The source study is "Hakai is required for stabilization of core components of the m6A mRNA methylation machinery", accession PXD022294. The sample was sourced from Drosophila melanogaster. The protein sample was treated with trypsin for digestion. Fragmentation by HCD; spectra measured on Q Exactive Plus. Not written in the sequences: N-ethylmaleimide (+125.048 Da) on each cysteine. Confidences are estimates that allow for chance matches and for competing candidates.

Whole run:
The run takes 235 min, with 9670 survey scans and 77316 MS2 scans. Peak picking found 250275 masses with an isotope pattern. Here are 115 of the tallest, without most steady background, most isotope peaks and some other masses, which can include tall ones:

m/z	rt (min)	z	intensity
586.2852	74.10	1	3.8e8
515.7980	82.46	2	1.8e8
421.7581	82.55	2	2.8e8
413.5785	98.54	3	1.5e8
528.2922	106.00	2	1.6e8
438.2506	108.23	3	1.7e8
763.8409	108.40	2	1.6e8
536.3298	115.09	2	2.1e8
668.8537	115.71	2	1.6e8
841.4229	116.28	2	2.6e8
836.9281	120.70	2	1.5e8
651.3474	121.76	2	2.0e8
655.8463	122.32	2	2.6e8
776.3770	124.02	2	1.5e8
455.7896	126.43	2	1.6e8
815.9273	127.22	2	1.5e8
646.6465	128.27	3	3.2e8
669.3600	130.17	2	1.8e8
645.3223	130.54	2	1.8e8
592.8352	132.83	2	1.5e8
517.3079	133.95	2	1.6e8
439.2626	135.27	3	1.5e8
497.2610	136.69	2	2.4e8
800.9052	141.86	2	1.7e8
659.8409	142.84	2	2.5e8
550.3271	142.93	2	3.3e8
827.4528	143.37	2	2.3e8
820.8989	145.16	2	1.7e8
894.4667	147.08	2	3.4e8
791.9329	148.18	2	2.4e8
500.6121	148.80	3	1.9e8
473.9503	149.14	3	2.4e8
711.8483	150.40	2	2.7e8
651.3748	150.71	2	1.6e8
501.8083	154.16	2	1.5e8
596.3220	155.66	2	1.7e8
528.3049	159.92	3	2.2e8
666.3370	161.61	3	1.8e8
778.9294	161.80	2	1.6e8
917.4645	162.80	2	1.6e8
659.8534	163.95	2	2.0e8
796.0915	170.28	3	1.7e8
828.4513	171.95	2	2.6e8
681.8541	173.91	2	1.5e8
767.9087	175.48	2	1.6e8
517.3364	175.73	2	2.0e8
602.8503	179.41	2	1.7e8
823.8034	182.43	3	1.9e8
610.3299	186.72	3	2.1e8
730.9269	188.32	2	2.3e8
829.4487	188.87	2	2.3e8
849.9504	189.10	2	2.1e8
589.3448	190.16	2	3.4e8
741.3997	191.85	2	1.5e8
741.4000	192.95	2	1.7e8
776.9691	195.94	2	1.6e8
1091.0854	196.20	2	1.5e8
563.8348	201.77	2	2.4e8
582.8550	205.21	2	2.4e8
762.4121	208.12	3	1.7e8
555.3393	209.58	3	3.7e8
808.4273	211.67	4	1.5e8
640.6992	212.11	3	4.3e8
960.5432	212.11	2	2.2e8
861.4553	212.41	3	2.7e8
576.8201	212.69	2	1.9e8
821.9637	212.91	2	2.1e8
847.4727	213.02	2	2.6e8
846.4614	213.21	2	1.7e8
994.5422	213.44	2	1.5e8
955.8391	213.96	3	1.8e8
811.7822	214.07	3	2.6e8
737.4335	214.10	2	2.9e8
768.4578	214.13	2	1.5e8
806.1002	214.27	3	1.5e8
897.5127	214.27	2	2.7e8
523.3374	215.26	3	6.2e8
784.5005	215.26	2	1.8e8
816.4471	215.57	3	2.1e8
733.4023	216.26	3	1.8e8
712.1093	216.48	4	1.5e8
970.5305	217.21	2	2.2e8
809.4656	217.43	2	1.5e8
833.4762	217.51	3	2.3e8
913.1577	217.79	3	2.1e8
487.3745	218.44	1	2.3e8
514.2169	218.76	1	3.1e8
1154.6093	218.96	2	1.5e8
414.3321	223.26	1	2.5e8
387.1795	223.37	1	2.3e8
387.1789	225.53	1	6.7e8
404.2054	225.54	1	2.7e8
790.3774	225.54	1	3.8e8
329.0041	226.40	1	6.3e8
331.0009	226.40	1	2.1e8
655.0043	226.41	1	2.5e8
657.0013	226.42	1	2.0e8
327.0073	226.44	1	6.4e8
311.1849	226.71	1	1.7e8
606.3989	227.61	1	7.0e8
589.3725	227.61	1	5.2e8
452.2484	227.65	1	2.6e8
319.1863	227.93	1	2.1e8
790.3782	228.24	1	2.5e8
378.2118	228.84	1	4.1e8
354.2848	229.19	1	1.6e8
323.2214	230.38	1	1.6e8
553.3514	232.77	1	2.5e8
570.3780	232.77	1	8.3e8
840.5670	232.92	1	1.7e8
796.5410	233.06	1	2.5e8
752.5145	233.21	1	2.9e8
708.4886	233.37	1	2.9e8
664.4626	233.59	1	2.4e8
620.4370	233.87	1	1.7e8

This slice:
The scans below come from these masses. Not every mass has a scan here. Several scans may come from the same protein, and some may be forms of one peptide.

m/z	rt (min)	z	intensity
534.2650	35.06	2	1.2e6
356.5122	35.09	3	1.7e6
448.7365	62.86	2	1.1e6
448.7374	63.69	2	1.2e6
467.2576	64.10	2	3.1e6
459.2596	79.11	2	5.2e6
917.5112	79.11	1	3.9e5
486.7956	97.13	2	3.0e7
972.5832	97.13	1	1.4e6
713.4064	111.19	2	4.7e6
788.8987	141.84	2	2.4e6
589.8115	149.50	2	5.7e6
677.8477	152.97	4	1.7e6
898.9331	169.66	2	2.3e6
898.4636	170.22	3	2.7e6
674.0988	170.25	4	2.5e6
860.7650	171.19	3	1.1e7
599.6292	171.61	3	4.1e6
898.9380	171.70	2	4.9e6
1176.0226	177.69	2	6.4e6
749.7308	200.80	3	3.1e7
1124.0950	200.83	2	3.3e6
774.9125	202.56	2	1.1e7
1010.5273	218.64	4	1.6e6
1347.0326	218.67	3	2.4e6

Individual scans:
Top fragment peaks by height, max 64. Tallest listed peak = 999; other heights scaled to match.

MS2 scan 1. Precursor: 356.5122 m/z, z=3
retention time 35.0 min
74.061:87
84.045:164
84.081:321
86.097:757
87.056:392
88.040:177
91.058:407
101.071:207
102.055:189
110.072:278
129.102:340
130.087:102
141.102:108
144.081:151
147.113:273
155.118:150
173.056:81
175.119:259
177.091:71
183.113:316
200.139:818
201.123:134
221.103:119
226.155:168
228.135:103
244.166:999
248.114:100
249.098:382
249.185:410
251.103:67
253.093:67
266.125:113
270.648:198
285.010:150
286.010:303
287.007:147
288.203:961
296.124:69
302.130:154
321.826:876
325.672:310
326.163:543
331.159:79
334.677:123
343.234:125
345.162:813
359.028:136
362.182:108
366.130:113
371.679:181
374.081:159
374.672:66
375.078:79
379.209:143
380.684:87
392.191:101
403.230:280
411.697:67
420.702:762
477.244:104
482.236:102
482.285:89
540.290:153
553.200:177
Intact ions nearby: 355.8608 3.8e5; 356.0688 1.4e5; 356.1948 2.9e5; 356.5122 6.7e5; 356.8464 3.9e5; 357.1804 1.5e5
What each peak is:
Imm-Q-NH3: 84.05
Imm-L/I: 86.10
a1: 87.06
Imm-D: 88.04
Imm-Q: 101.07
Imm-H: 110.07
y1: 175.12
a2: 200.14
b2: 228.14
y4++: 270.65
y2: 288.20
y5-H2O++: 325.67
y5-NH3++: 326.16
y5++: 334.68
y6++: 392.19
y3: 403.23
y7-H2O++: 411.70
y7++: 420.70
y8++: 477.24
y4: 540.29
Hits:
- NLGDQHDIR: 99%

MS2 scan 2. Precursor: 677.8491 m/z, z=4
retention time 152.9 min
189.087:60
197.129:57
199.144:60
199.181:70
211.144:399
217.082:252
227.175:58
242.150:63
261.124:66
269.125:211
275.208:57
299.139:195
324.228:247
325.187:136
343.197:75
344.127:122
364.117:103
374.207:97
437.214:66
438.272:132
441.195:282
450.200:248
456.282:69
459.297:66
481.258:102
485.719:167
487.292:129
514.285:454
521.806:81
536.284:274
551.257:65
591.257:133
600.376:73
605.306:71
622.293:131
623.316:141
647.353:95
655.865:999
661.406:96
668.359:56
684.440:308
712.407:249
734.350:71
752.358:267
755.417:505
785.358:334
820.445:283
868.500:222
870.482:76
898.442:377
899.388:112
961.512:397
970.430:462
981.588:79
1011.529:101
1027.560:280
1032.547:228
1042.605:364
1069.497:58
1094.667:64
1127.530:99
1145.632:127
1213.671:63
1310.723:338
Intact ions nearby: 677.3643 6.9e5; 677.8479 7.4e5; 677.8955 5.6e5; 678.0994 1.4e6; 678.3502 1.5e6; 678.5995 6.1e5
What each peak is:
SE-CO internal: 189.09
LP internal: 211.14
SE internal: 217.08
PGN internal: 269.13
y2: 275.21
SEM(ox) internal: 364.12
b4: 437.21
b8-H2O++: 441.20
b8++: 450.20
b9++: 485.72
y9++: 521.81
b5: 536.28
b6-H2O: 605.31
b6: 623.32
y12-NH3++: 647.35
y12++: 655.87
y5: 661.41
y13++: 712.41
b7-H2O: 734.35
b7: 752.36
y15++: 820.45
b8: 899.39
b9: 970.43
y9: 1042.61
b10: 1069.50
y11: 1213.67
y12: 1310.72
Hits:
- HGLEVSEM(ox)AVSELPGNPNAVWTVKK: 99%
Probably co-isolated: LGATIIYADFNR, 2+, precursor 677.36. Ions: b3 242.15, b4 343.20, b5 456.28, y4 551.26, y5 622.29, y6 785.36, y7 898.44, y8 1011.53

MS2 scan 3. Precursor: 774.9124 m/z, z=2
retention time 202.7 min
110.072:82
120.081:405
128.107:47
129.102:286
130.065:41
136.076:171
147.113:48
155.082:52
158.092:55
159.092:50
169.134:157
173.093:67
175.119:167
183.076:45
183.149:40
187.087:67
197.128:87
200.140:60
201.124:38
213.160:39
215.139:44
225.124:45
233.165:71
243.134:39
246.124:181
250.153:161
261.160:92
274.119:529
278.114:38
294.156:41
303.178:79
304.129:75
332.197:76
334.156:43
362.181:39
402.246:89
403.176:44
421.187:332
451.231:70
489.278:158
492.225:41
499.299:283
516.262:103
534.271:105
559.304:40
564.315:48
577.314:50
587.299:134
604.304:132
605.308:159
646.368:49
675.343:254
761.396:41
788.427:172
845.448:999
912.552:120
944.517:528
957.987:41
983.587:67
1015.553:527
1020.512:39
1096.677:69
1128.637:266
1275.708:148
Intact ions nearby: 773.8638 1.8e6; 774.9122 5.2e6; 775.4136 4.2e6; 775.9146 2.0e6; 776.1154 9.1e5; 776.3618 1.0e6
What each peak is:
Imm-F: 120.08
y1-NH3: 158.09
Imm-W: 159.09
y1: 175.12
TV internal: 201.12
FL-CO internal: 233.17
a2: 246.12
FL internal: 261.16
b2: 274.12
FLA internal: 332.20
WF internal: 334.16
b3-H2O: 403.18
b3: 421.19
y4: 489.28
b4-H2O: 516.26
b4: 534.27
a5: 577.31
b5-H2O: 587.30
y5: 604.30
b5: 605.31
y6: 675.34
b7: 761.40
y7: 788.43
y8: 845.45
y9: 944.52
y10: 1015.55
y11: 1128.64
y12: 1275.71
Hits:
- SWFLAVGLADNTVR: 99%

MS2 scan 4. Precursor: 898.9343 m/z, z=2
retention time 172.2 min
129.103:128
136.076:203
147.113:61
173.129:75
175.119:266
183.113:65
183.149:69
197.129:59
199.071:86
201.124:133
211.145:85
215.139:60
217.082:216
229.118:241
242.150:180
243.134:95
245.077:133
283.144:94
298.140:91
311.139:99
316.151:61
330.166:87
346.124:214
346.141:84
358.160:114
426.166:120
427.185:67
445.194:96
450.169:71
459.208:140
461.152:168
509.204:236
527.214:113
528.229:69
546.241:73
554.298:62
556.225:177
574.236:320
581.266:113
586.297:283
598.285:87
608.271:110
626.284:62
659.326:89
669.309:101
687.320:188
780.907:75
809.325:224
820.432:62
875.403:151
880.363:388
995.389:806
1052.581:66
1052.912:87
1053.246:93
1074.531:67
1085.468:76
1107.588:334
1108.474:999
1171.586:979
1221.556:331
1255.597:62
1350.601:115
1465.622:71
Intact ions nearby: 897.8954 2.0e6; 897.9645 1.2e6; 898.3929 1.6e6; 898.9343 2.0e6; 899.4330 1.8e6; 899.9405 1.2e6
What each peak is:
y1-H2O: 129.10
Imm-Y: 136.08
y1: 147.11
a2: 283.14
DTV-H2O internal: 298.14
b2: 311.14
DTV internal: 316.15
b3: 426.17
b4-H2O: 509.20
b4: 527.21
y10-CH4SO++: 554.30
y10++: 586.30
a5: 598.29
b5-H2O: 608.27
b5: 626.28
y9: 1074.53
y10-CH4SO: 1107.59
y10: 1171.59
Hits:
- YFDTVPPATAM(ox)CVLK: 90%
Probably co-isolated: LDTDEIIDACYNER, 2+, precursor 897.89. Ions: y1 175.12, b2 229.12, b3 330.17, b4 445.19, b5 574.24, y4 581.27, b6 687.32, y5 809.33, y6 880.36, y7 995.39, y8 1108.47, y9 1221.56, y10 1350.60, y11 1465.62

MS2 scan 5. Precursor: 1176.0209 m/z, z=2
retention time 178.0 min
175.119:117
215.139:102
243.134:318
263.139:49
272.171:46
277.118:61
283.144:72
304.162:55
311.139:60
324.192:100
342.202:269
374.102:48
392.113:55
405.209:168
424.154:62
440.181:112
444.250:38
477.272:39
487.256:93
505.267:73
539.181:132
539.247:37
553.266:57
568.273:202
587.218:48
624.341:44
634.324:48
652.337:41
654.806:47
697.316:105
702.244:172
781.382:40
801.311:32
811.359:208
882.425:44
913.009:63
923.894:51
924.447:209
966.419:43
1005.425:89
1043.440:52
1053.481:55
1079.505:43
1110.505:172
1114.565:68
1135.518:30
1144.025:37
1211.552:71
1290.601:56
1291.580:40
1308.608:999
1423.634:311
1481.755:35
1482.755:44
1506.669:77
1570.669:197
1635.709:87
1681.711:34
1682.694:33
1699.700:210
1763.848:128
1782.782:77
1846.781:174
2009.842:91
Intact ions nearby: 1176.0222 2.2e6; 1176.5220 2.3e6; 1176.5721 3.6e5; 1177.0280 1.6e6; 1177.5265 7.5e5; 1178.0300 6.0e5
What each peak is:
y1: 175.12
a2: 215.14
b2: 243.13
VY internal: 263.14
FE internal: 277.12
YF-CO internal: 283.14
y2: 304.16
YF internal: 311.14
b3-H2O: 324.19
b3: 342.20
EM(ox)D-H2O internal: 374.10
EM(ox)D internal: 392.11
y3: 405.21
FEM(ox) internal: 424.15
YFE internal: 440.18
a4: 477.27
b4-H2O: 487.26
b4: 505.27
FEM(ox)D internal: 539.18
VYFE internal: 539.25
y4: 568.27
YFEM(ox) internal: 587.22
a5: 624.34
b5-H2O: 634.32
b5: 652.34
y11++: 654.81
y5: 697.32
b6: 781.38
y6: 811.36
y15++: 923.89
y7: 924.45
y16++: 1005.43
b8: 1043.44
y8: 1053.48
y9: 1110.51
parent-CH4SO++: 1144.03
y10: 1211.55
y11-H2O: 1290.60
y11-NH3: 1291.58
y11: 1308.61
y12: 1423.63
y13-CH4SO: 1506.67
y13: 1570.67
y14-CH4SO: 1635.71
y14-H2O: 1681.71
y14-NH3: 1682.69
y14: 1699.70
y15-CH4SO: 1782.78
y15: 1846.78
y16: 2009.84
Hits:
- ELVYFEM(ox)DPTGELNEYTER: 99%

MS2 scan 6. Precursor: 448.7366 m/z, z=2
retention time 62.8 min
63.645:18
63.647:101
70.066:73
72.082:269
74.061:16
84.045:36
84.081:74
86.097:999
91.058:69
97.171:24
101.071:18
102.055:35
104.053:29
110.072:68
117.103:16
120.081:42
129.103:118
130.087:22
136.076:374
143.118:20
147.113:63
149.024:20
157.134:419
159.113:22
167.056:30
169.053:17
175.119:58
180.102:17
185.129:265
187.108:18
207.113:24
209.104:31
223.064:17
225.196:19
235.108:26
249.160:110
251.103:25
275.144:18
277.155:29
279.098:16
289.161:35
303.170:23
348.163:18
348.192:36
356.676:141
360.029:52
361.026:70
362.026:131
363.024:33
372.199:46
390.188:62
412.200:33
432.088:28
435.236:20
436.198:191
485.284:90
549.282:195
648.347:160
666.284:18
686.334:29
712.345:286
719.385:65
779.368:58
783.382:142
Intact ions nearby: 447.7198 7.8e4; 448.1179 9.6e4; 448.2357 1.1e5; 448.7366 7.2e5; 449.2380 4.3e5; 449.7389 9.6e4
What each peak is:
Imm-L/I: 86.10
Imm-M: 104.05
Imm-Y: 136.08
a2: 157.13
y1: 175.12
b2: 185.13
AY-CO internal: 207.11
AY internal: 235.11
YI-CO internal: 249.16
y4++: 275.14
YI internal: 277.16
y2: 289.16
y5-NH3++: 348.16
b3: 348.19
y5++: 356.68
y3-CH4SO: 372.20
y3: 436.20
y4-CH4SO: 485.28
y4: 549.28
y5-CH4SO: 648.35
y5: 712.35
y6-CH4SO: 719.39
y6: 783.38
Hits:
- LAYIM(ox)NR: 99%

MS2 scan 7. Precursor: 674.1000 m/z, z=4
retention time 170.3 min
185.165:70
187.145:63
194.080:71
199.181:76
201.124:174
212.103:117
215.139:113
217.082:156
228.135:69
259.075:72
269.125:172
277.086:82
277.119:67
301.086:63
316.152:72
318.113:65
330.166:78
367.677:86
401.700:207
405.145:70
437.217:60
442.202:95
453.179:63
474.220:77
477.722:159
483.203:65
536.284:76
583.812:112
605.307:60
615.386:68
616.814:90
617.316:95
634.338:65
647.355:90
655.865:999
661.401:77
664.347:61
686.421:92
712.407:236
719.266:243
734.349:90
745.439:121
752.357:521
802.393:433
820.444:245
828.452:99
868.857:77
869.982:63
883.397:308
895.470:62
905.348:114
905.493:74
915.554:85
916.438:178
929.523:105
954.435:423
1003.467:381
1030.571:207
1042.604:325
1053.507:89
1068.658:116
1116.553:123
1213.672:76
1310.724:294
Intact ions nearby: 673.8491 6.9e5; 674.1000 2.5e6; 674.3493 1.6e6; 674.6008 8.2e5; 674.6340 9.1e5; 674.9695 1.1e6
What each peak is:
TV internal: 201.12
NP internal: 212.10
SE internal: 217.08
PGN internal: 269.13
EVS internal: 316.15
SEL internal: 330.17
b7-H2O++: 367.68
b4: 437.22
b8++: 442.20
b9++: 477.72
b5: 536.28
b6-H2O: 605.31
y12-NH3++: 647.36
y12++: 655.87
y5: 661.40
y13++: 712.41
b7-H2O: 734.35
b7: 752.36
y15++: 820.44
y16++: 869.98
b8: 883.40
y17++: 905.49
b9: 954.44
y9: 1042.60
b10: 1053.51
y11: 1213.67
y12: 1310.72
Hits:
- HGLEVSEMAVSELPGNPNAVWTVKK selected as M+1: 90%

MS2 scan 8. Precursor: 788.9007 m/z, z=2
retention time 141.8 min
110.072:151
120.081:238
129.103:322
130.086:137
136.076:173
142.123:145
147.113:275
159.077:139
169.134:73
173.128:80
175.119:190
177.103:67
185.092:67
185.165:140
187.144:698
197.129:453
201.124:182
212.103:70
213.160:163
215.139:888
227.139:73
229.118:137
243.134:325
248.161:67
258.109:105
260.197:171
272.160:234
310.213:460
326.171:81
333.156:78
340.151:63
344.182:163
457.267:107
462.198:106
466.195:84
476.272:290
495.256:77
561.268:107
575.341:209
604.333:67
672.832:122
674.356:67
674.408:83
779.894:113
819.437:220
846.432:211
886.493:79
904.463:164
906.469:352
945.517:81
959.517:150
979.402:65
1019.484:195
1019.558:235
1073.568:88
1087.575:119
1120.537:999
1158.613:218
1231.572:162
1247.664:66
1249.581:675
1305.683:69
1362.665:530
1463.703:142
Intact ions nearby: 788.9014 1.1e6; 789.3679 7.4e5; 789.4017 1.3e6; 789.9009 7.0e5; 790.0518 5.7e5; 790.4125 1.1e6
What each peak is:
y1-H2O: 129.10
y1-NH3: 130.09
y1: 147.11
a2: 187.14
b2-H2O: 197.13
b2: 215.14
LE internal: 243.13
y2: 260.20
b3-H2O: 310.21
TLE-H2O internal: 326.17
TLE internal: 344.18
b4: 457.27
y4: 476.27
y5: 575.34
y12-H2O++: 672.83
y6: 674.41
parent-H2O++: 779.89
y8: 904.46
y9: 1019.48
y10: 1120.54
y11-H2O: 1231.57
y11: 1249.58
y12: 1362.67
y13: 1463.70
Hits:
- ITLETDDDVVSEIK: 99%

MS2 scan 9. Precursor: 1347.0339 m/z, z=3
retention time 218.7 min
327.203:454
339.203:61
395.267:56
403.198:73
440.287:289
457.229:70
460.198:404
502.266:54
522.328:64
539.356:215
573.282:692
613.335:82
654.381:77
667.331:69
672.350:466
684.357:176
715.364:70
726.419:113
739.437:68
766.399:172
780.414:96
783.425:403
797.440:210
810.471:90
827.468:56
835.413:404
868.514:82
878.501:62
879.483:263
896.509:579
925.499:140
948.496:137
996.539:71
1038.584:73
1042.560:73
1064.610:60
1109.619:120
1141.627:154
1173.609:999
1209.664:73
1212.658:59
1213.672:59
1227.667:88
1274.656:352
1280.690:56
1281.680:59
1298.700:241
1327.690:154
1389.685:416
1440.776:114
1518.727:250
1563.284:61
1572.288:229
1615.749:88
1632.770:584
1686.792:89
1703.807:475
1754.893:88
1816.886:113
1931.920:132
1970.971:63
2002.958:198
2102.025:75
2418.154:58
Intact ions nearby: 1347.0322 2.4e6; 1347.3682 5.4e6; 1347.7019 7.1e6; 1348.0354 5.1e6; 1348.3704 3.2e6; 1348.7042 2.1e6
What each peak is:
b3: 327.20
PQL internal: 339.20
APII internal: 395.27
PSFA internal: 403.20
b4: 440.29
LVDE internal: 457.23
y3: 460.20
PQLY internal: 502.27
b5-NH3: 522.33
b5: 539.36
y4: 573.28
PSFAPI internal: 613.34
b6: 654.38
y5: 672.35
b7-NH3: 766.40
b7: 783.43
y6: 835.41
a8: 868.51
b8-H2O: 878.50
b8-NH3: 879.48
b8: 896.51
y7: 948.50
y9: 1173.61
b11: 1227.67
y10: 1274.66
b12-H2O: 1280.69
b12-NH3: 1281.68
b12: 1298.70
y11: 1389.69
y12: 1518.73
y28-H2O++: 1563.28
y28++: 1572.29
y13-NH3: 1615.75
y13: 1632.77
y14-NH3: 1686.79
y14: 1703.81
y15: 1816.89
y16: 1931.92
y17: 2002.96
y18: 2102.03
y21: 2418.15
Hits:
- NLVLVDELPSFAPIITSQVADLANEDTPQLYVLCGR: 99%

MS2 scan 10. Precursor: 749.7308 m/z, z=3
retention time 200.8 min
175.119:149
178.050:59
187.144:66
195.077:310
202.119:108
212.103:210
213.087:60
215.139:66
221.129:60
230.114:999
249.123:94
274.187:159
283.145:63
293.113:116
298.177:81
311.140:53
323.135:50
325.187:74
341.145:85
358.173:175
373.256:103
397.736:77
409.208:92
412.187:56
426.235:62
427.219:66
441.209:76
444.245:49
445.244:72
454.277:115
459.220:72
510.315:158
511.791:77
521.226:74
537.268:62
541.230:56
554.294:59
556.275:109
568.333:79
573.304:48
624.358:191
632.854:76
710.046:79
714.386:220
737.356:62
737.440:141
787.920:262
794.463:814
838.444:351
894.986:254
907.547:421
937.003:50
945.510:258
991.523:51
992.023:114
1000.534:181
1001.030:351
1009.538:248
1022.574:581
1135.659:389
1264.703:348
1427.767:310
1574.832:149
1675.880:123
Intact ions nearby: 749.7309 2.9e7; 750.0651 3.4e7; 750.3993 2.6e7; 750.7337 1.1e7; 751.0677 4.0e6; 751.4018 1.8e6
What each peak is:
y1: 175.12
TL-CO internal: 187.14
a2: 202.12
b2-H2O: 212.10
b2-NH3: 213.09
TL internal: 215.14
TF-CO internal: 221.13
b2: 230.11
TF internal: 249.12
y2: 274.19
FY-CO internal: 283.15
YE internal: 293.11
FY internal: 311.14
b3-NH3: 341.15
b3: 358.17
y3: 373.26
y7++: 397.74
TFY internal: 412.19
b4-H2O: 441.21
QTLT internal: 444.25
y8++: 454.28
b4: 459.22
y4: 510.32
y9++: 511.79
YELD internal: 521.23
TFYE internal: 541.23
b5-H2O: 554.29
y10++: 568.33
y5: 624.36
y11++: 632.85
y12++: 714.39
y6: 737.44
y13++: 787.92
y7: 794.46
y14++: 838.44
y15++: 894.99
y8: 907.55
y16-NH3++: 937.00
y16++: 945.51
y17-H2O++: 1000.53
y17-NH3++: 1001.03
y17++: 1009.54
y9: 1022.57
y10: 1135.66
y11: 1264.70
y12: 1427.77
y13: 1574.83
y14: 1675.88
Hits:
- TQQTLTFYELDLGLNHVVR: 99%

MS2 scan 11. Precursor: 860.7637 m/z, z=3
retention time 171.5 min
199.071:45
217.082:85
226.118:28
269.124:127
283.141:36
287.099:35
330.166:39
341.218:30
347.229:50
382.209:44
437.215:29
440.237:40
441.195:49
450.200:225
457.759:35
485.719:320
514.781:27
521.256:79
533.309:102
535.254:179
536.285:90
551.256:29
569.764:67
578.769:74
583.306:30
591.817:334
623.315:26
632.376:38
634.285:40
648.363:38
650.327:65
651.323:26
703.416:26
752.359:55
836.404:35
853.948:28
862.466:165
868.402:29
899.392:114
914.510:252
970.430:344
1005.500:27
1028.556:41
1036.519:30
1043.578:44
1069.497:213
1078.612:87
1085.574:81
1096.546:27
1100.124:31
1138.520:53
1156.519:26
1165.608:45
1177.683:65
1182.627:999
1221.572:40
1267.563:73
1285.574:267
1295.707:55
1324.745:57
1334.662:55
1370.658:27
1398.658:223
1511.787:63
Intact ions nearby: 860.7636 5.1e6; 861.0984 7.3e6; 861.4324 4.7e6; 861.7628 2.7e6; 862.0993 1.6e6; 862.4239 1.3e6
Relative to scan 2, this peptide measures about 128.10 Da lighter. Recurring here: scan 2's b5, b6, b7, b8, b8++, b9, b9++ and b10. Shifted by that mass, divided by the ion's charge: scan 2's y5 to 533.31 (y4 here), y9 to 914.51 (y8 here), y9++ to 457.76 (y8++ here), y11 to 1085.57 (y10 here), y12 to 1182.63 (y11 here).
What each peak is:
SE-H2O internal: 199.07
SE internal: 217.08
PGN internal: 269.12
PNA internal: 283.14
SEL internal: 330.17
y3: 347.23
LPGN internal: 382.21
b4: 437.22
b8-H2O++: 441.20
b8++: 450.20
y8++: 457.76
b9++: 485.72
y9++: 514.78
y4: 533.31
b10++: 535.25
b5: 536.29
PGNPNA internal: 551.26
b11-H2O++: 569.76
b11++: 578.77
y11-NH3++: 583.31
y11++: 591.82
b6: 623.32
y5: 632.38
b12-H2O++: 634.29
y12++: 648.36
y6: 703.42
b7: 752.36
b8: 899.39
y8: 914.51
b9: 970.43
b10-CH4SO: 1005.50
y9: 1028.56
b10: 1069.50
y10: 1085.57
b11-H2O: 1138.52
y11-NH3: 1165.61
y11: 1182.63
b12-CH4SO: 1221.57
b12-H2O: 1267.56
b12: 1285.57
y12: 1295.71
b13-CH4SO: 1334.66
a13: 1370.66
b13: 1398.66
y14: 1511.79
Hits:
- HGLEVSEM(ox)AVSELPGNPNAVWTVK: 99%

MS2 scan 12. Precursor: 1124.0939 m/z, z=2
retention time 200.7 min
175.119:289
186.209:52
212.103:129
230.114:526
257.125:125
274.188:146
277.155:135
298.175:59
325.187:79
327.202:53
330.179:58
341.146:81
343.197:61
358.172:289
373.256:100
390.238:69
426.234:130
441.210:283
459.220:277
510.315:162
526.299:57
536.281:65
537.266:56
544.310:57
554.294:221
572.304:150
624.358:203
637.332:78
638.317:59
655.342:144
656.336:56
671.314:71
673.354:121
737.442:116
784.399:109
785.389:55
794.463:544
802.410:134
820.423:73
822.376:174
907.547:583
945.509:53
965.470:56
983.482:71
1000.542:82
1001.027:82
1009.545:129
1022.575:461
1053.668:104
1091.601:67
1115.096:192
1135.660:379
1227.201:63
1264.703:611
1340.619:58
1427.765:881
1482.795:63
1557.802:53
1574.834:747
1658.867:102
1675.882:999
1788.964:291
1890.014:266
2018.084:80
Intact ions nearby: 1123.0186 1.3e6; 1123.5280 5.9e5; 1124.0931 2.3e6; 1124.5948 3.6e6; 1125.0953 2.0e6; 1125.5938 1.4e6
Same neutral mass as scan 10, at another charge and at about the same time. Shared peaks include that scan's y9, y10, y11, y12, y13, y14, y16++ and y17++.
What each peak is:
y1: 175.12
b2-H2O: 212.10
b2: 230.11
QQ internal: 257.13
y2: 274.19
QTL-H2O internal: 325.19
a3: 330.18
b3-NH3: 341.15
QTL internal: 343.20
b3: 358.17
y3: 373.26
b4-H2O: 441.21
b4: 459.22
y4: 510.32
a5: 544.31
b5-H2O: 554.29
b5: 572.30
y5: 624.36
b6-H2O: 655.34
b6: 673.35
y6: 737.44
y7: 794.46
b7-H2O: 802.41
b7: 820.42
y8: 907.55
y16++: 945.51
b8-H2O: 965.47
b8: 983.48
y17-H2O++: 1000.54
y17-NH3++: 1001.03
y17++: 1009.55
y9: 1022.58
parent-H2O++: 1115.10
y10: 1135.66
y11: 1264.70
y12: 1427.77
y13-NH3: 1557.80
y13: 1574.83
y14-NH3: 1658.87
y14: 1675.88
y15: 1788.96
y16: 1890.01
y17: 2018.08
Hits:
- TQQTLTFYELDLGLNHVVR: 99%

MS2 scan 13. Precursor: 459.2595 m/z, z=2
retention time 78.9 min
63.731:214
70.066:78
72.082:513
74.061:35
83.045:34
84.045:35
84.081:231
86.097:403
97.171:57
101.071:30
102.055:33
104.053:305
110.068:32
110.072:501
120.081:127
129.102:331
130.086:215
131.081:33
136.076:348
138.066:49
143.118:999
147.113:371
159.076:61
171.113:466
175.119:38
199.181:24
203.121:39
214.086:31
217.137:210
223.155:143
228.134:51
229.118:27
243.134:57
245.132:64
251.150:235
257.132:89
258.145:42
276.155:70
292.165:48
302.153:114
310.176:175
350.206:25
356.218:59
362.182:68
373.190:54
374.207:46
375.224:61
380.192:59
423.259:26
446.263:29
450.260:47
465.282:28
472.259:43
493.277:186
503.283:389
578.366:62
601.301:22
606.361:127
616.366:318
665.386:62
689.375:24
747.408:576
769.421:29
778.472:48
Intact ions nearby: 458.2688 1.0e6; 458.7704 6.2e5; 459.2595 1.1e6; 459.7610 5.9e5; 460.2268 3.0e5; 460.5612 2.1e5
What each peak is:
Imm-V: 72.08
Imm-E-H2O: 84.05
Imm-K-NH3: 84.08
Imm-L/I: 86.10
Imm-E: 102.06
Imm-M: 104.05
y1-H2O: 129.10
y1-NH3: 130.09
a2: 143.12
y1: 147.11
b2: 171.11
MI-CO internal: 217.14
GAV internal: 228.13
VE internal: 229.12
MI internal: 245.13
y2-H2O: 258.15
y2: 276.16
b3: 302.15
MIGA internal: 373.19
y7++: 374.21
y3: 375.22
y4: 446.26
b5: 472.26
y5: 503.28
y6: 616.37
y7: 747.41
Hits:
- AVMIGAVEK: 99%
Probably co-isolated: HLEIIYK, 2+, precursor 458.27. Ions: b2 251.15, y2 310.18, b3 380.19, y3 423.26, b4 493.28, b5 606.36, y5 665.39, b6 769.42, y6 778.47

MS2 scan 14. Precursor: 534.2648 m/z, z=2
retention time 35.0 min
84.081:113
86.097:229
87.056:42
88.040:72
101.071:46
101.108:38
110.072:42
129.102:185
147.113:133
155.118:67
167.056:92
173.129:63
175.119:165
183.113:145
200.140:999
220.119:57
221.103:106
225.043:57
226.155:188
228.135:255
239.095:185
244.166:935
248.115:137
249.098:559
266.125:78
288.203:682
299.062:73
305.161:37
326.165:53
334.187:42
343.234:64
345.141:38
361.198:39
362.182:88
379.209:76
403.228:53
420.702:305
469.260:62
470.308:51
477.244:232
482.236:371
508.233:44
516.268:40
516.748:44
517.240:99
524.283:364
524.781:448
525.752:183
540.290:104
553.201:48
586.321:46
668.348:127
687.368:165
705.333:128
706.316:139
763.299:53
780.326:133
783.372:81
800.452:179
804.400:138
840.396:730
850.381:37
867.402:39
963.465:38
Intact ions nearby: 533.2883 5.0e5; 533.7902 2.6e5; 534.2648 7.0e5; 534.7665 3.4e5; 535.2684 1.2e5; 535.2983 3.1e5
Same neutral mass as scan 1, in a different charge state and at about the same time. Shared peaks include that scan's b2, y1, y2, y3, y4, y7++ and y8++.
What each peak is:
Imm-L/I: 86.10
a1: 87.06
Imm-D: 88.04
Imm-Q: 101.07
Imm-H: 110.07
y1: 175.12
a2: 200.14
b2: 228.14
y2: 288.20
y5-NH3++: 326.17
y3: 403.23
y7++: 420.70
y8++: 477.24
parent-NH3++: 525.75
y4: 540.29
y5: 668.35
b7-NH3: 763.30
b7: 780.33
y6: 783.37
y7: 840.40
Hits:
- NLGDQHDIR: 99%
Probably co-isolated: QHITNEVPK, 2+, precursor 533.29. Ions: y1 147.11, y2 244.17, b2 266.13, y3 343.23, b3 379.21, y5 586.32, y6 687.37, y7 800.45

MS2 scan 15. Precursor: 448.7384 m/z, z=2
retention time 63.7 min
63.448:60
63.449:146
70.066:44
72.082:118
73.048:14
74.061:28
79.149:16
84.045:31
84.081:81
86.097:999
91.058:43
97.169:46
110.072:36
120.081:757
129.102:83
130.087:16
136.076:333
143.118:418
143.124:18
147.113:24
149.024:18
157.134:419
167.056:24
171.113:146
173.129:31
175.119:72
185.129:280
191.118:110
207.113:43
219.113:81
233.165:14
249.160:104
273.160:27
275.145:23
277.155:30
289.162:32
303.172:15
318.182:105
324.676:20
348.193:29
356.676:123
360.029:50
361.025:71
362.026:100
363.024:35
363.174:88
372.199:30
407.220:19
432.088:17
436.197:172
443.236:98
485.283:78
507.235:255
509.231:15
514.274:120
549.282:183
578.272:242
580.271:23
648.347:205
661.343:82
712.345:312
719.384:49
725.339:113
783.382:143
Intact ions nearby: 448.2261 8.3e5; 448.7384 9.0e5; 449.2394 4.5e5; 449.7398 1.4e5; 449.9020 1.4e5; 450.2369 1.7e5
Same precursor as scan 6. Shared peaks include scan 6's y1, y2, y3, y4, y4++, y5, y5++ and y6.
What each peak is:
Imm-L/I: 86.10
Imm-Y: 136.08
a2: 157.13
y1: 175.12
b2: 185.13
YI-CO internal: 249.16
y4++: 275.15
YI internal: 277.16
y2: 289.16
y5-CH4SO++: 324.68
b3: 348.19
y5++: 356.68
y3-CH4SO: 372.20
y3: 436.20
y4-CH4SO: 485.28
y4: 549.28
y5-CH4SO: 648.35
y5: 712.35
y6-CH4SO: 719.38
y6: 783.38
Hits:
- LAYIM(ox)NR: 99%
Probably co-isolated: GLFAGM(ox)QR, 2+, precursor 448.23. Ions: b2 171.11, b3 318.18, y4 507.24, y5 578.27, y6 725.34

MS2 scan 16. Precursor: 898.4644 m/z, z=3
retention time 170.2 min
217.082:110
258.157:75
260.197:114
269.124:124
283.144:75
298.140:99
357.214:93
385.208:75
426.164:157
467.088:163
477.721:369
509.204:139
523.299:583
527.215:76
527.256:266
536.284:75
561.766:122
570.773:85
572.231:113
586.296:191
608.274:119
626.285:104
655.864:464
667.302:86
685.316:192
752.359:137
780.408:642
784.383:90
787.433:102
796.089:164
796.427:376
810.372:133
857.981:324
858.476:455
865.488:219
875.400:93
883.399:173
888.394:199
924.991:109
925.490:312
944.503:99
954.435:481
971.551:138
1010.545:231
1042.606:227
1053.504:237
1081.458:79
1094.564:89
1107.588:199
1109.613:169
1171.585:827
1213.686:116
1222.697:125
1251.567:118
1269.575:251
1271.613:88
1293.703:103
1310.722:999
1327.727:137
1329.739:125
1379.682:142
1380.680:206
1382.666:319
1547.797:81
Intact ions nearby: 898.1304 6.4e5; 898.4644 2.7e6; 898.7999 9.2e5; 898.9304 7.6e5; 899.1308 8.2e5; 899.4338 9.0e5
What each peak is:
PGN internal: 269.12
b9++: 477.72
b10++: 527.26
b5: 536.28
b11-H2O++: 561.77
b11++: 570.77
b12-H2O++: 626.29
y12++: 655.86
b7: 752.36
b8: 883.40
b9: 954.44
y9: 1042.61
b10: 1053.50
b12-H2O: 1251.57
b12: 1269.58
y12-NH3: 1293.70
y12: 1310.72
b13: 1382.67
Hits:
- HGLEVSEMAVSELPGNPNAVWTVKK selected as M+1: 90%

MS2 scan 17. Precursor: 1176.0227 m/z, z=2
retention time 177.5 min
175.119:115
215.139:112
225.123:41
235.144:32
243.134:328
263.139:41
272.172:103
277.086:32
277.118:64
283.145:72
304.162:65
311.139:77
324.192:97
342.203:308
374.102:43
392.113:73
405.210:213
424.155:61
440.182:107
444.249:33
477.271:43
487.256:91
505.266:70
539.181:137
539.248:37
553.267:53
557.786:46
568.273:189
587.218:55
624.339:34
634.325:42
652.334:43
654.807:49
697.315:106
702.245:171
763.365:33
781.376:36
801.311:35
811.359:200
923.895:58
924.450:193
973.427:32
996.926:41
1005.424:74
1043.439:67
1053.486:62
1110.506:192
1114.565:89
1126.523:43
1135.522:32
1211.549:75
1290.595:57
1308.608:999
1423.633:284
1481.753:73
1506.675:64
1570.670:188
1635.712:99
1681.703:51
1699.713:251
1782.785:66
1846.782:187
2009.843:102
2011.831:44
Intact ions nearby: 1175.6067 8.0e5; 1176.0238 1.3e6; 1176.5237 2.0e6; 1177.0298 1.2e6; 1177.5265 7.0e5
The same precursor as scan 5 and at about the same time. Shared peaks include scan 5's y11++, y12, y13, y14, y15, y15++, y16 and y16++.
What each peak is:
y1: 175.12
a2: 215.14
b2-H2O: 225.12
VY-CO internal: 235.14
b2: 243.13
VY internal: 263.14
EM(ox) internal: 277.09
FE internal: 277.12
YF-CO internal: 283.15
y2: 304.16
YF internal: 311.14
b3-H2O: 324.19
b3: 342.20
EM(ox)D-H2O internal: 374.10
EM(ox)D internal: 392.11
y3: 405.21
FEM(ox) internal: 424.16
YFE internal: 440.18
a4: 477.27
b4-H2O: 487.26
b4: 505.27
FEM(ox)D internal: 539.18
VYFE internal: 539.25
y4: 568.27
YFEM(ox) internal: 587.22
a5: 624.34
b5-H2O: 634.33
b5: 652.33
y11++: 654.81
y5: 697.32
b6-H2O: 763.37
b6: 781.38
y6: 811.36
y15++: 923.90
y7: 924.45
y16-CH4SO++: 973.43
y16++: 1005.42
b8: 1043.44
y8: 1053.49
y9: 1110.51
y10: 1211.55
y11-H2O: 1290.60
y11: 1308.61
y12: 1423.63
y13-CH4SO: 1506.68
y13: 1570.67
y14-CH4SO: 1635.71
y14-H2O: 1681.70
y14: 1699.71
y15-CH4SO: 1782.79
y15: 1846.78
y16: 2009.84
Hits:
- ELVYFEM(ox)DPTGELNEYTER: 99%

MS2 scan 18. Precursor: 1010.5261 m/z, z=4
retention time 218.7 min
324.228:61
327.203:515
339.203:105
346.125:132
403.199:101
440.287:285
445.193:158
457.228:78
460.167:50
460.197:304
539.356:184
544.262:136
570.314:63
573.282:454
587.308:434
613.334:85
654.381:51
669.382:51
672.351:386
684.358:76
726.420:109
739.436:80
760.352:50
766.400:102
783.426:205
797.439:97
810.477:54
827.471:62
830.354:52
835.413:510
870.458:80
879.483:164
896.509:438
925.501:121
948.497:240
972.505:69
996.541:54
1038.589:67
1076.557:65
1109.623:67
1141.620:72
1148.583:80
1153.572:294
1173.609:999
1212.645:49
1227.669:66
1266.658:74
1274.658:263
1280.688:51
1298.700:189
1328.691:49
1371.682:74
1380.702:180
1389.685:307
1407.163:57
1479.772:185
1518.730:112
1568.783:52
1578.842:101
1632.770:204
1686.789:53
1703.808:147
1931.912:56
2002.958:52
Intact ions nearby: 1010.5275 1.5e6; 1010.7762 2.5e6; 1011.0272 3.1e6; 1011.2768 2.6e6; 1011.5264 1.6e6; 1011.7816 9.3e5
Same neutral mass as scan 9, in a different charge state and at about the same time. The peaks in common include that scan's y9, y10, y11, y12, y13, y14, y16 and y17.
What each peak is:
PII internal: 324.23
b3: 327.20
PQL internal: 339.20
EDT internal: 346.13
PSFA internal: 403.20
b4: 440.29
LVDE internal: 457.23
NEDT internal: 460.17
y3: 460.20
b5: 539.36
y4: 573.28
y9++: 587.31
PSFAPI internal: 613.33
b6: 654.38
y5: 672.35
b7-NH3: 766.40
b7: 783.43
y6: 835.41
b8-NH3: 879.48
b8: 896.51
y7: 948.50
y8: 1076.56
y9: 1173.61
b11: 1227.67
y10: 1274.66
b12-H2O: 1280.69
b12: 1298.70
y11-H2O: 1371.68
y11: 1389.69
y12: 1518.73
y13: 1632.77
y14-NH3: 1686.79
y14: 1703.81
y16: 1931.91
y17: 2002.96
Hits:
- NLVLVDELPSFAPIITSQVADLANEDTPQLYVLCGR: 99%

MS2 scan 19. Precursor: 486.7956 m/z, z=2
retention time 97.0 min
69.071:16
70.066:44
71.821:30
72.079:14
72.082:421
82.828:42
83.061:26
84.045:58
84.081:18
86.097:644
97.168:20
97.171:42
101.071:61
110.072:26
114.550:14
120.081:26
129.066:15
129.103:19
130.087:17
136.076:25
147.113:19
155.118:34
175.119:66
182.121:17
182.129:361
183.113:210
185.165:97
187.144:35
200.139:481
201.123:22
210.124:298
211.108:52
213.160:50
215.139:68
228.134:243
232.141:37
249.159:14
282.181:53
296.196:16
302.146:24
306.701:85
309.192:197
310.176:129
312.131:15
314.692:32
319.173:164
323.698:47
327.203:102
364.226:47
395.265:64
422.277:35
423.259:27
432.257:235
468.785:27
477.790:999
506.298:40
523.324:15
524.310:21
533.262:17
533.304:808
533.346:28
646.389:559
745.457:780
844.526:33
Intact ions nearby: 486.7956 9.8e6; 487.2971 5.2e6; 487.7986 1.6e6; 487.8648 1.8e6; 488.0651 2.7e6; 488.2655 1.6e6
What each peak is:
Imm-V: 72.08
Imm-Q-NH3: 84.05
Imm-L/I: 86.10
a1: 101.07
y1: 175.12
LS-H2O internal: 183.11
VI-CO internal: 185.17
IT-CO internal: 187.14
a2: 200.14
LS internal: 201.12
b2-H2O: 210.12
b2-NH3: 211.11
VI internal: 213.16
IT internal: 215.14
b2: 228.13
y2: 232.14
y3-NH3: 302.15
b3-H2O: 309.19
b3-NH3: 310.18
y6-H2O++: 314.69
y3: 319.17
y6++: 323.70
b3: 327.20
y7-H2O++: 364.23
b4-H2O: 422.28
b4-NH3: 423.26
y4: 432.26
parent-H2O++: 477.79
b5-H2O: 523.32
b5-NH3: 524.31
y5: 533.30
y6: 646.39
y7: 745.46
y8: 844.53
Hits:
- QVVITLSGR: 99%

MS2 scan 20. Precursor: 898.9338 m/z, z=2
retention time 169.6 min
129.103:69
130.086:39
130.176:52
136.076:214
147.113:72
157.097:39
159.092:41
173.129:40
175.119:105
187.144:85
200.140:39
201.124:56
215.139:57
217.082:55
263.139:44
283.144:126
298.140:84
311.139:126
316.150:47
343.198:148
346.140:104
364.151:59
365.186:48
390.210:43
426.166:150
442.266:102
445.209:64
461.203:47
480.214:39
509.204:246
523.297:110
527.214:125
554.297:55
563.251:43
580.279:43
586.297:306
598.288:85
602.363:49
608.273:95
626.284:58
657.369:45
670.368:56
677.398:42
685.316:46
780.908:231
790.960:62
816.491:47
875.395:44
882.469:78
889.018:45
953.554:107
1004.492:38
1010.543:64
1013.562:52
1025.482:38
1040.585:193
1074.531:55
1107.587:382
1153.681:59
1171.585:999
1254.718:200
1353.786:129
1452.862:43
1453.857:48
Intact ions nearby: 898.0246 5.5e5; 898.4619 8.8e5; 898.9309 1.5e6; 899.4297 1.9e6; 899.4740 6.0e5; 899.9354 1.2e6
Same precursor as scan 4, but 3 min earlier. Recurring here: scan 4's b2, b3, b4, b5, y1, y9, y10 and y10++.
What each peak is:
y1-H2O: 129.10
y1-NH3: 130.09
Imm-Y: 136.08
y1: 147.11
TV-CO internal: 173.13
TV internal: 201.12
DT internal: 217.08
a2: 283.14
DTV-H2O internal: 298.14
b2: 311.14
DTV internal: 316.15
FDT-H2O internal: 346.14
FDT internal: 364.15
b3: 426.17
y7-NH3++: 445.21
b4-H2O: 509.20
b4: 527.21
y10-CH4SO++: 554.30
y10++: 586.30
a5: 598.29
b5-H2O: 608.27
b5: 626.28
y9: 1074.53
y10-CH4SO: 1107.59
y10: 1171.59
Hits:
- YFDTVPPATAM(ox)CVLK: 90%
Probably co-isolated: TLQVVTLSHTLLVNTR, 2+, precursor 898.02. Ions: y1 175.12, b2 215.14, b3 343.20, y3 390.21, b4 442.27, y5 602.36, y7 816.49, y8 953.55, y9 1040.59, y11 1254.72, y12 1353.79, y13 1452.86

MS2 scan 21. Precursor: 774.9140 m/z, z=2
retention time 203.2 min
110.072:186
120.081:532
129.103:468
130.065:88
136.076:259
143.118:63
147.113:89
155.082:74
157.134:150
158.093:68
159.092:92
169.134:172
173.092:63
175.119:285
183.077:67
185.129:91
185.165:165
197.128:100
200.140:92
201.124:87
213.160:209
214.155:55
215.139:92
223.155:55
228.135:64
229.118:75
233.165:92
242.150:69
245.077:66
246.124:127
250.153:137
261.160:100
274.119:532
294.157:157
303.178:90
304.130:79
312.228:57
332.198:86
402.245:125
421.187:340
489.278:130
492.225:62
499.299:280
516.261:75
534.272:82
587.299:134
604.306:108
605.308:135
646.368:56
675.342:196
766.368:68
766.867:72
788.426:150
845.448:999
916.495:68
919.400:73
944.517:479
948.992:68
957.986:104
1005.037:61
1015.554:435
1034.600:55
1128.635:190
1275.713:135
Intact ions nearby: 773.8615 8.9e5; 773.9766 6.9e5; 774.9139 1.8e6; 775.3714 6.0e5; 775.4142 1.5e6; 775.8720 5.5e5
The same precursor as scan 3 and at about the same time. Shared peaks include that scan's y5, y6, y7, y8, y9, y10, y11 and y12.
What each peak is:
Imm-F: 120.08
LA-CO internal: 157.13
y1-NH3: 158.09
Imm-W: 159.09
y1: 175.12
LA internal: 185.13
TV internal: 201.12
AVG internal: 228.14
FL-CO internal: 233.17
GLA internal: 242.15
a2: 246.12
FL internal: 261.16
b2: 274.12
FLA internal: 332.20
b3: 421.19
y4: 489.28
b4-H2O: 516.26
b4: 534.27
b5-H2O: 587.30
y5: 604.31
b5: 605.31
y6: 675.34
y7: 788.43
y8: 845.45
y9: 944.52
y10: 1015.55
y11: 1128.64
y12: 1275.71
Hits:
- SWFLAVGLADNTVR: 99%

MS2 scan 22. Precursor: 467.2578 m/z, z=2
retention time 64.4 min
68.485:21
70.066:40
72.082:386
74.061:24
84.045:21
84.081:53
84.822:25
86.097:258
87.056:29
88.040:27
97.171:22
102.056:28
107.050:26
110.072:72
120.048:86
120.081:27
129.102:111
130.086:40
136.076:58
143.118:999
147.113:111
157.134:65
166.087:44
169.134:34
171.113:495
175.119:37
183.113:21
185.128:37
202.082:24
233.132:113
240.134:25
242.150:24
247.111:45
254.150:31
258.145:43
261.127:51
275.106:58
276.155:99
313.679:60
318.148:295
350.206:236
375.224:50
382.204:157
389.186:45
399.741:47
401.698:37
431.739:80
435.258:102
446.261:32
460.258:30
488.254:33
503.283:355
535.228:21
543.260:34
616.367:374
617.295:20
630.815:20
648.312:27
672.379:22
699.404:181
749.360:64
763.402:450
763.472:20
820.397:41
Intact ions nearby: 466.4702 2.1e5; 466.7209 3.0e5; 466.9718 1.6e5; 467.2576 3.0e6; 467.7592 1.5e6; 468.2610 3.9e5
Relative to scan 13, the neutral mass is about 16.00 Da heavier. Recurring here: scan 13's b2, y1, y2, y3, y4, y5 and y6. Shifted by that mass, divided by the ion's charge: scan 13's b3 to 318.15, b5 to 488.25, y7 to 763.40, y7++ to 382.20.
What each peak is:
Imm-V: 72.08
Imm-E-H2O: 84.05
Imm-K-NH3: 84.08
Imm-L/I: 86.10
Imm-E: 102.06
y1-H2O: 129.10
y1-NH3: 130.09
a2: 143.12
y1: 147.11
b2: 171.11
M(ox)I-CO internal: 233.13
IGA internal: 242.15
VM(ox) internal: 247.11
b3-CH4SO: 254.15
y2-H2O: 258.15
M(ox)I internal: 261.13
y2: 276.16
b3: 318.15
y7-CH4SO++: 350.21
y3: 375.22
y7++: 382.20
M(ox)IGA internal: 389.19
y8-CH4SO++: 399.74
y8++: 431.74
parent-CH4SO++: 435.26
y4: 446.26
a5: 460.26
b5: 488.25
y5: 503.28
y6: 616.37
y7-CH4SO: 699.40
y7: 763.40
Hits:
- AVM(ox)IGAVEK: 99%

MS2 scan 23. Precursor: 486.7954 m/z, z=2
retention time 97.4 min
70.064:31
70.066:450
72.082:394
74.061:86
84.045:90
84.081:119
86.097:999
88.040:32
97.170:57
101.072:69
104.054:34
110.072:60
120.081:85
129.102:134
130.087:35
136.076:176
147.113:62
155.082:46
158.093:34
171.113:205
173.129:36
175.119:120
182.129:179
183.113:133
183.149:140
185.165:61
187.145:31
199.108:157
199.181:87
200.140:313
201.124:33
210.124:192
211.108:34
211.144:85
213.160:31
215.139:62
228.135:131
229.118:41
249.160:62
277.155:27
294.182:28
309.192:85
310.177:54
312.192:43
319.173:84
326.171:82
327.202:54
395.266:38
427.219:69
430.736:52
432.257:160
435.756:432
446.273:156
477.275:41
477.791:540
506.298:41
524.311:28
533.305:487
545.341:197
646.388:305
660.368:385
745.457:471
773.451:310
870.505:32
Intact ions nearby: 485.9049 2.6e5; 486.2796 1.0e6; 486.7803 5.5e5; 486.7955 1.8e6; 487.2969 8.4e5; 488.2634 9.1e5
The same precursor as scan 19 and at about the same time. The peaks in common include scan 19's b2, b3, y1, y3, y4, y5, y6 and y7.
What each peak is:
Imm-V: 72.08
Imm-T: 74.06
Imm-Q-NH3: 84.05
Imm-L/I: 86.10
a1: 101.07
y1-NH3: 158.09
LS-CO internal: 173.13
y1: 175.12
LS-H2O internal: 183.11
VI-CO internal: 185.17
IT-CO internal: 187.15
a2: 200.14
LS internal: 201.12
b2-H2O: 210.12
b2-NH3: 211.11
VI internal: 213.16
IT internal: 215.14
b2: 228.14
b3-H2O: 309.19
b3-NH3: 310.18
y3: 319.17
b3: 327.20
y4: 432.26
parent-H2O++: 477.79
b5-NH3: 524.31
y5: 533.31
y6: 646.39
y7: 745.46
Hits:
- QVVITLSGR: 99%

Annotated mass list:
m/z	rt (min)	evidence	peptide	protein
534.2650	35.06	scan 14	NLGDQHDIR	Sf3b3
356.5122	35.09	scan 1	NLGDQHDIR	Sf3b3
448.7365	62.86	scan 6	LAYIM(ox)NR	Sf3b3
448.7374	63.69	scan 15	LAYIM(ox)NR	Sf3b3
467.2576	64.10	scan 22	AVM(ox)IGAVEK	Sf3b3
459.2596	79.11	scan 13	AVMIGAVEK	Sf3b3
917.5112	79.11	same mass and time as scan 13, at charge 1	AVMIGAVEK	Sf3b3
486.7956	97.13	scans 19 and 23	QVVITLSGR	Sf3b3
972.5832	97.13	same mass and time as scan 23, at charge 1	QVVITLSGR	Sf3b3
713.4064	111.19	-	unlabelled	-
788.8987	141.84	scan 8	ITLETDDDVVSEIK	Sf3b3
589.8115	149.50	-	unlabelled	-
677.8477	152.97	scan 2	HGLEVSEM(ox)AVSELPGNPNAVWTVKK	Sf3b3
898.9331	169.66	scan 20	YFDTVPPATAM(ox)CVLK	Sf3b3
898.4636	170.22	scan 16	HGLEVSEMAVSELPGNPNAVWTVKK selected as M+1	Sf3b3
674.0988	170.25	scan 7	HGLEVSEMAVSELPGNPNAVWTVKK selected as M+1	Sf3b3
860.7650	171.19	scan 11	HGLEVSEM(ox)AVSELPGNPNAVWTVK	Sf3b3
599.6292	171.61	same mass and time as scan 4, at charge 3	YFDTVPPATAM(ox)CVLK	Sf3b3
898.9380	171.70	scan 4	YFDTVPPATAM(ox)CVLK	Sf3b3
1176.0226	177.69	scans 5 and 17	ELVYFEM(ox)DPTGELNEYTER	Sf3b3
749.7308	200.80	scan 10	TQQTLTFYELDLGLNHVVR	Sf3b3
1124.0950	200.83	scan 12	TQQTLTFYELDLGLNHVVR	Sf3b3
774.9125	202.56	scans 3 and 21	SWFLAVGLADNTVR	Sf3b3
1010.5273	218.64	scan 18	NLVLVDELPSFAPIITSQVADLANEDTPQLYVLCGR	Sf3b3
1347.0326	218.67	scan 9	NLVLVDELPSFAPIITSQVADLANEDTPQLYVLCGR	Sf3b3

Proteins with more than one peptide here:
- Scans 1, 2, 3, 4, 5, 6, 7, 8, 9, 10, 11, 12, 13, 14, 15, 16, 17, 18, 19, 20, 21, 22 and 23: 12 peptides of Splicing factor 3B subunit 3 (Sf3b3, Q9W0M7). These scans cover residues 129-137, 140-146, 204-222, 260-268, 313-326, 329-343, 394-429, 440-464, 553-580 and 602-615 of its 1227 residues.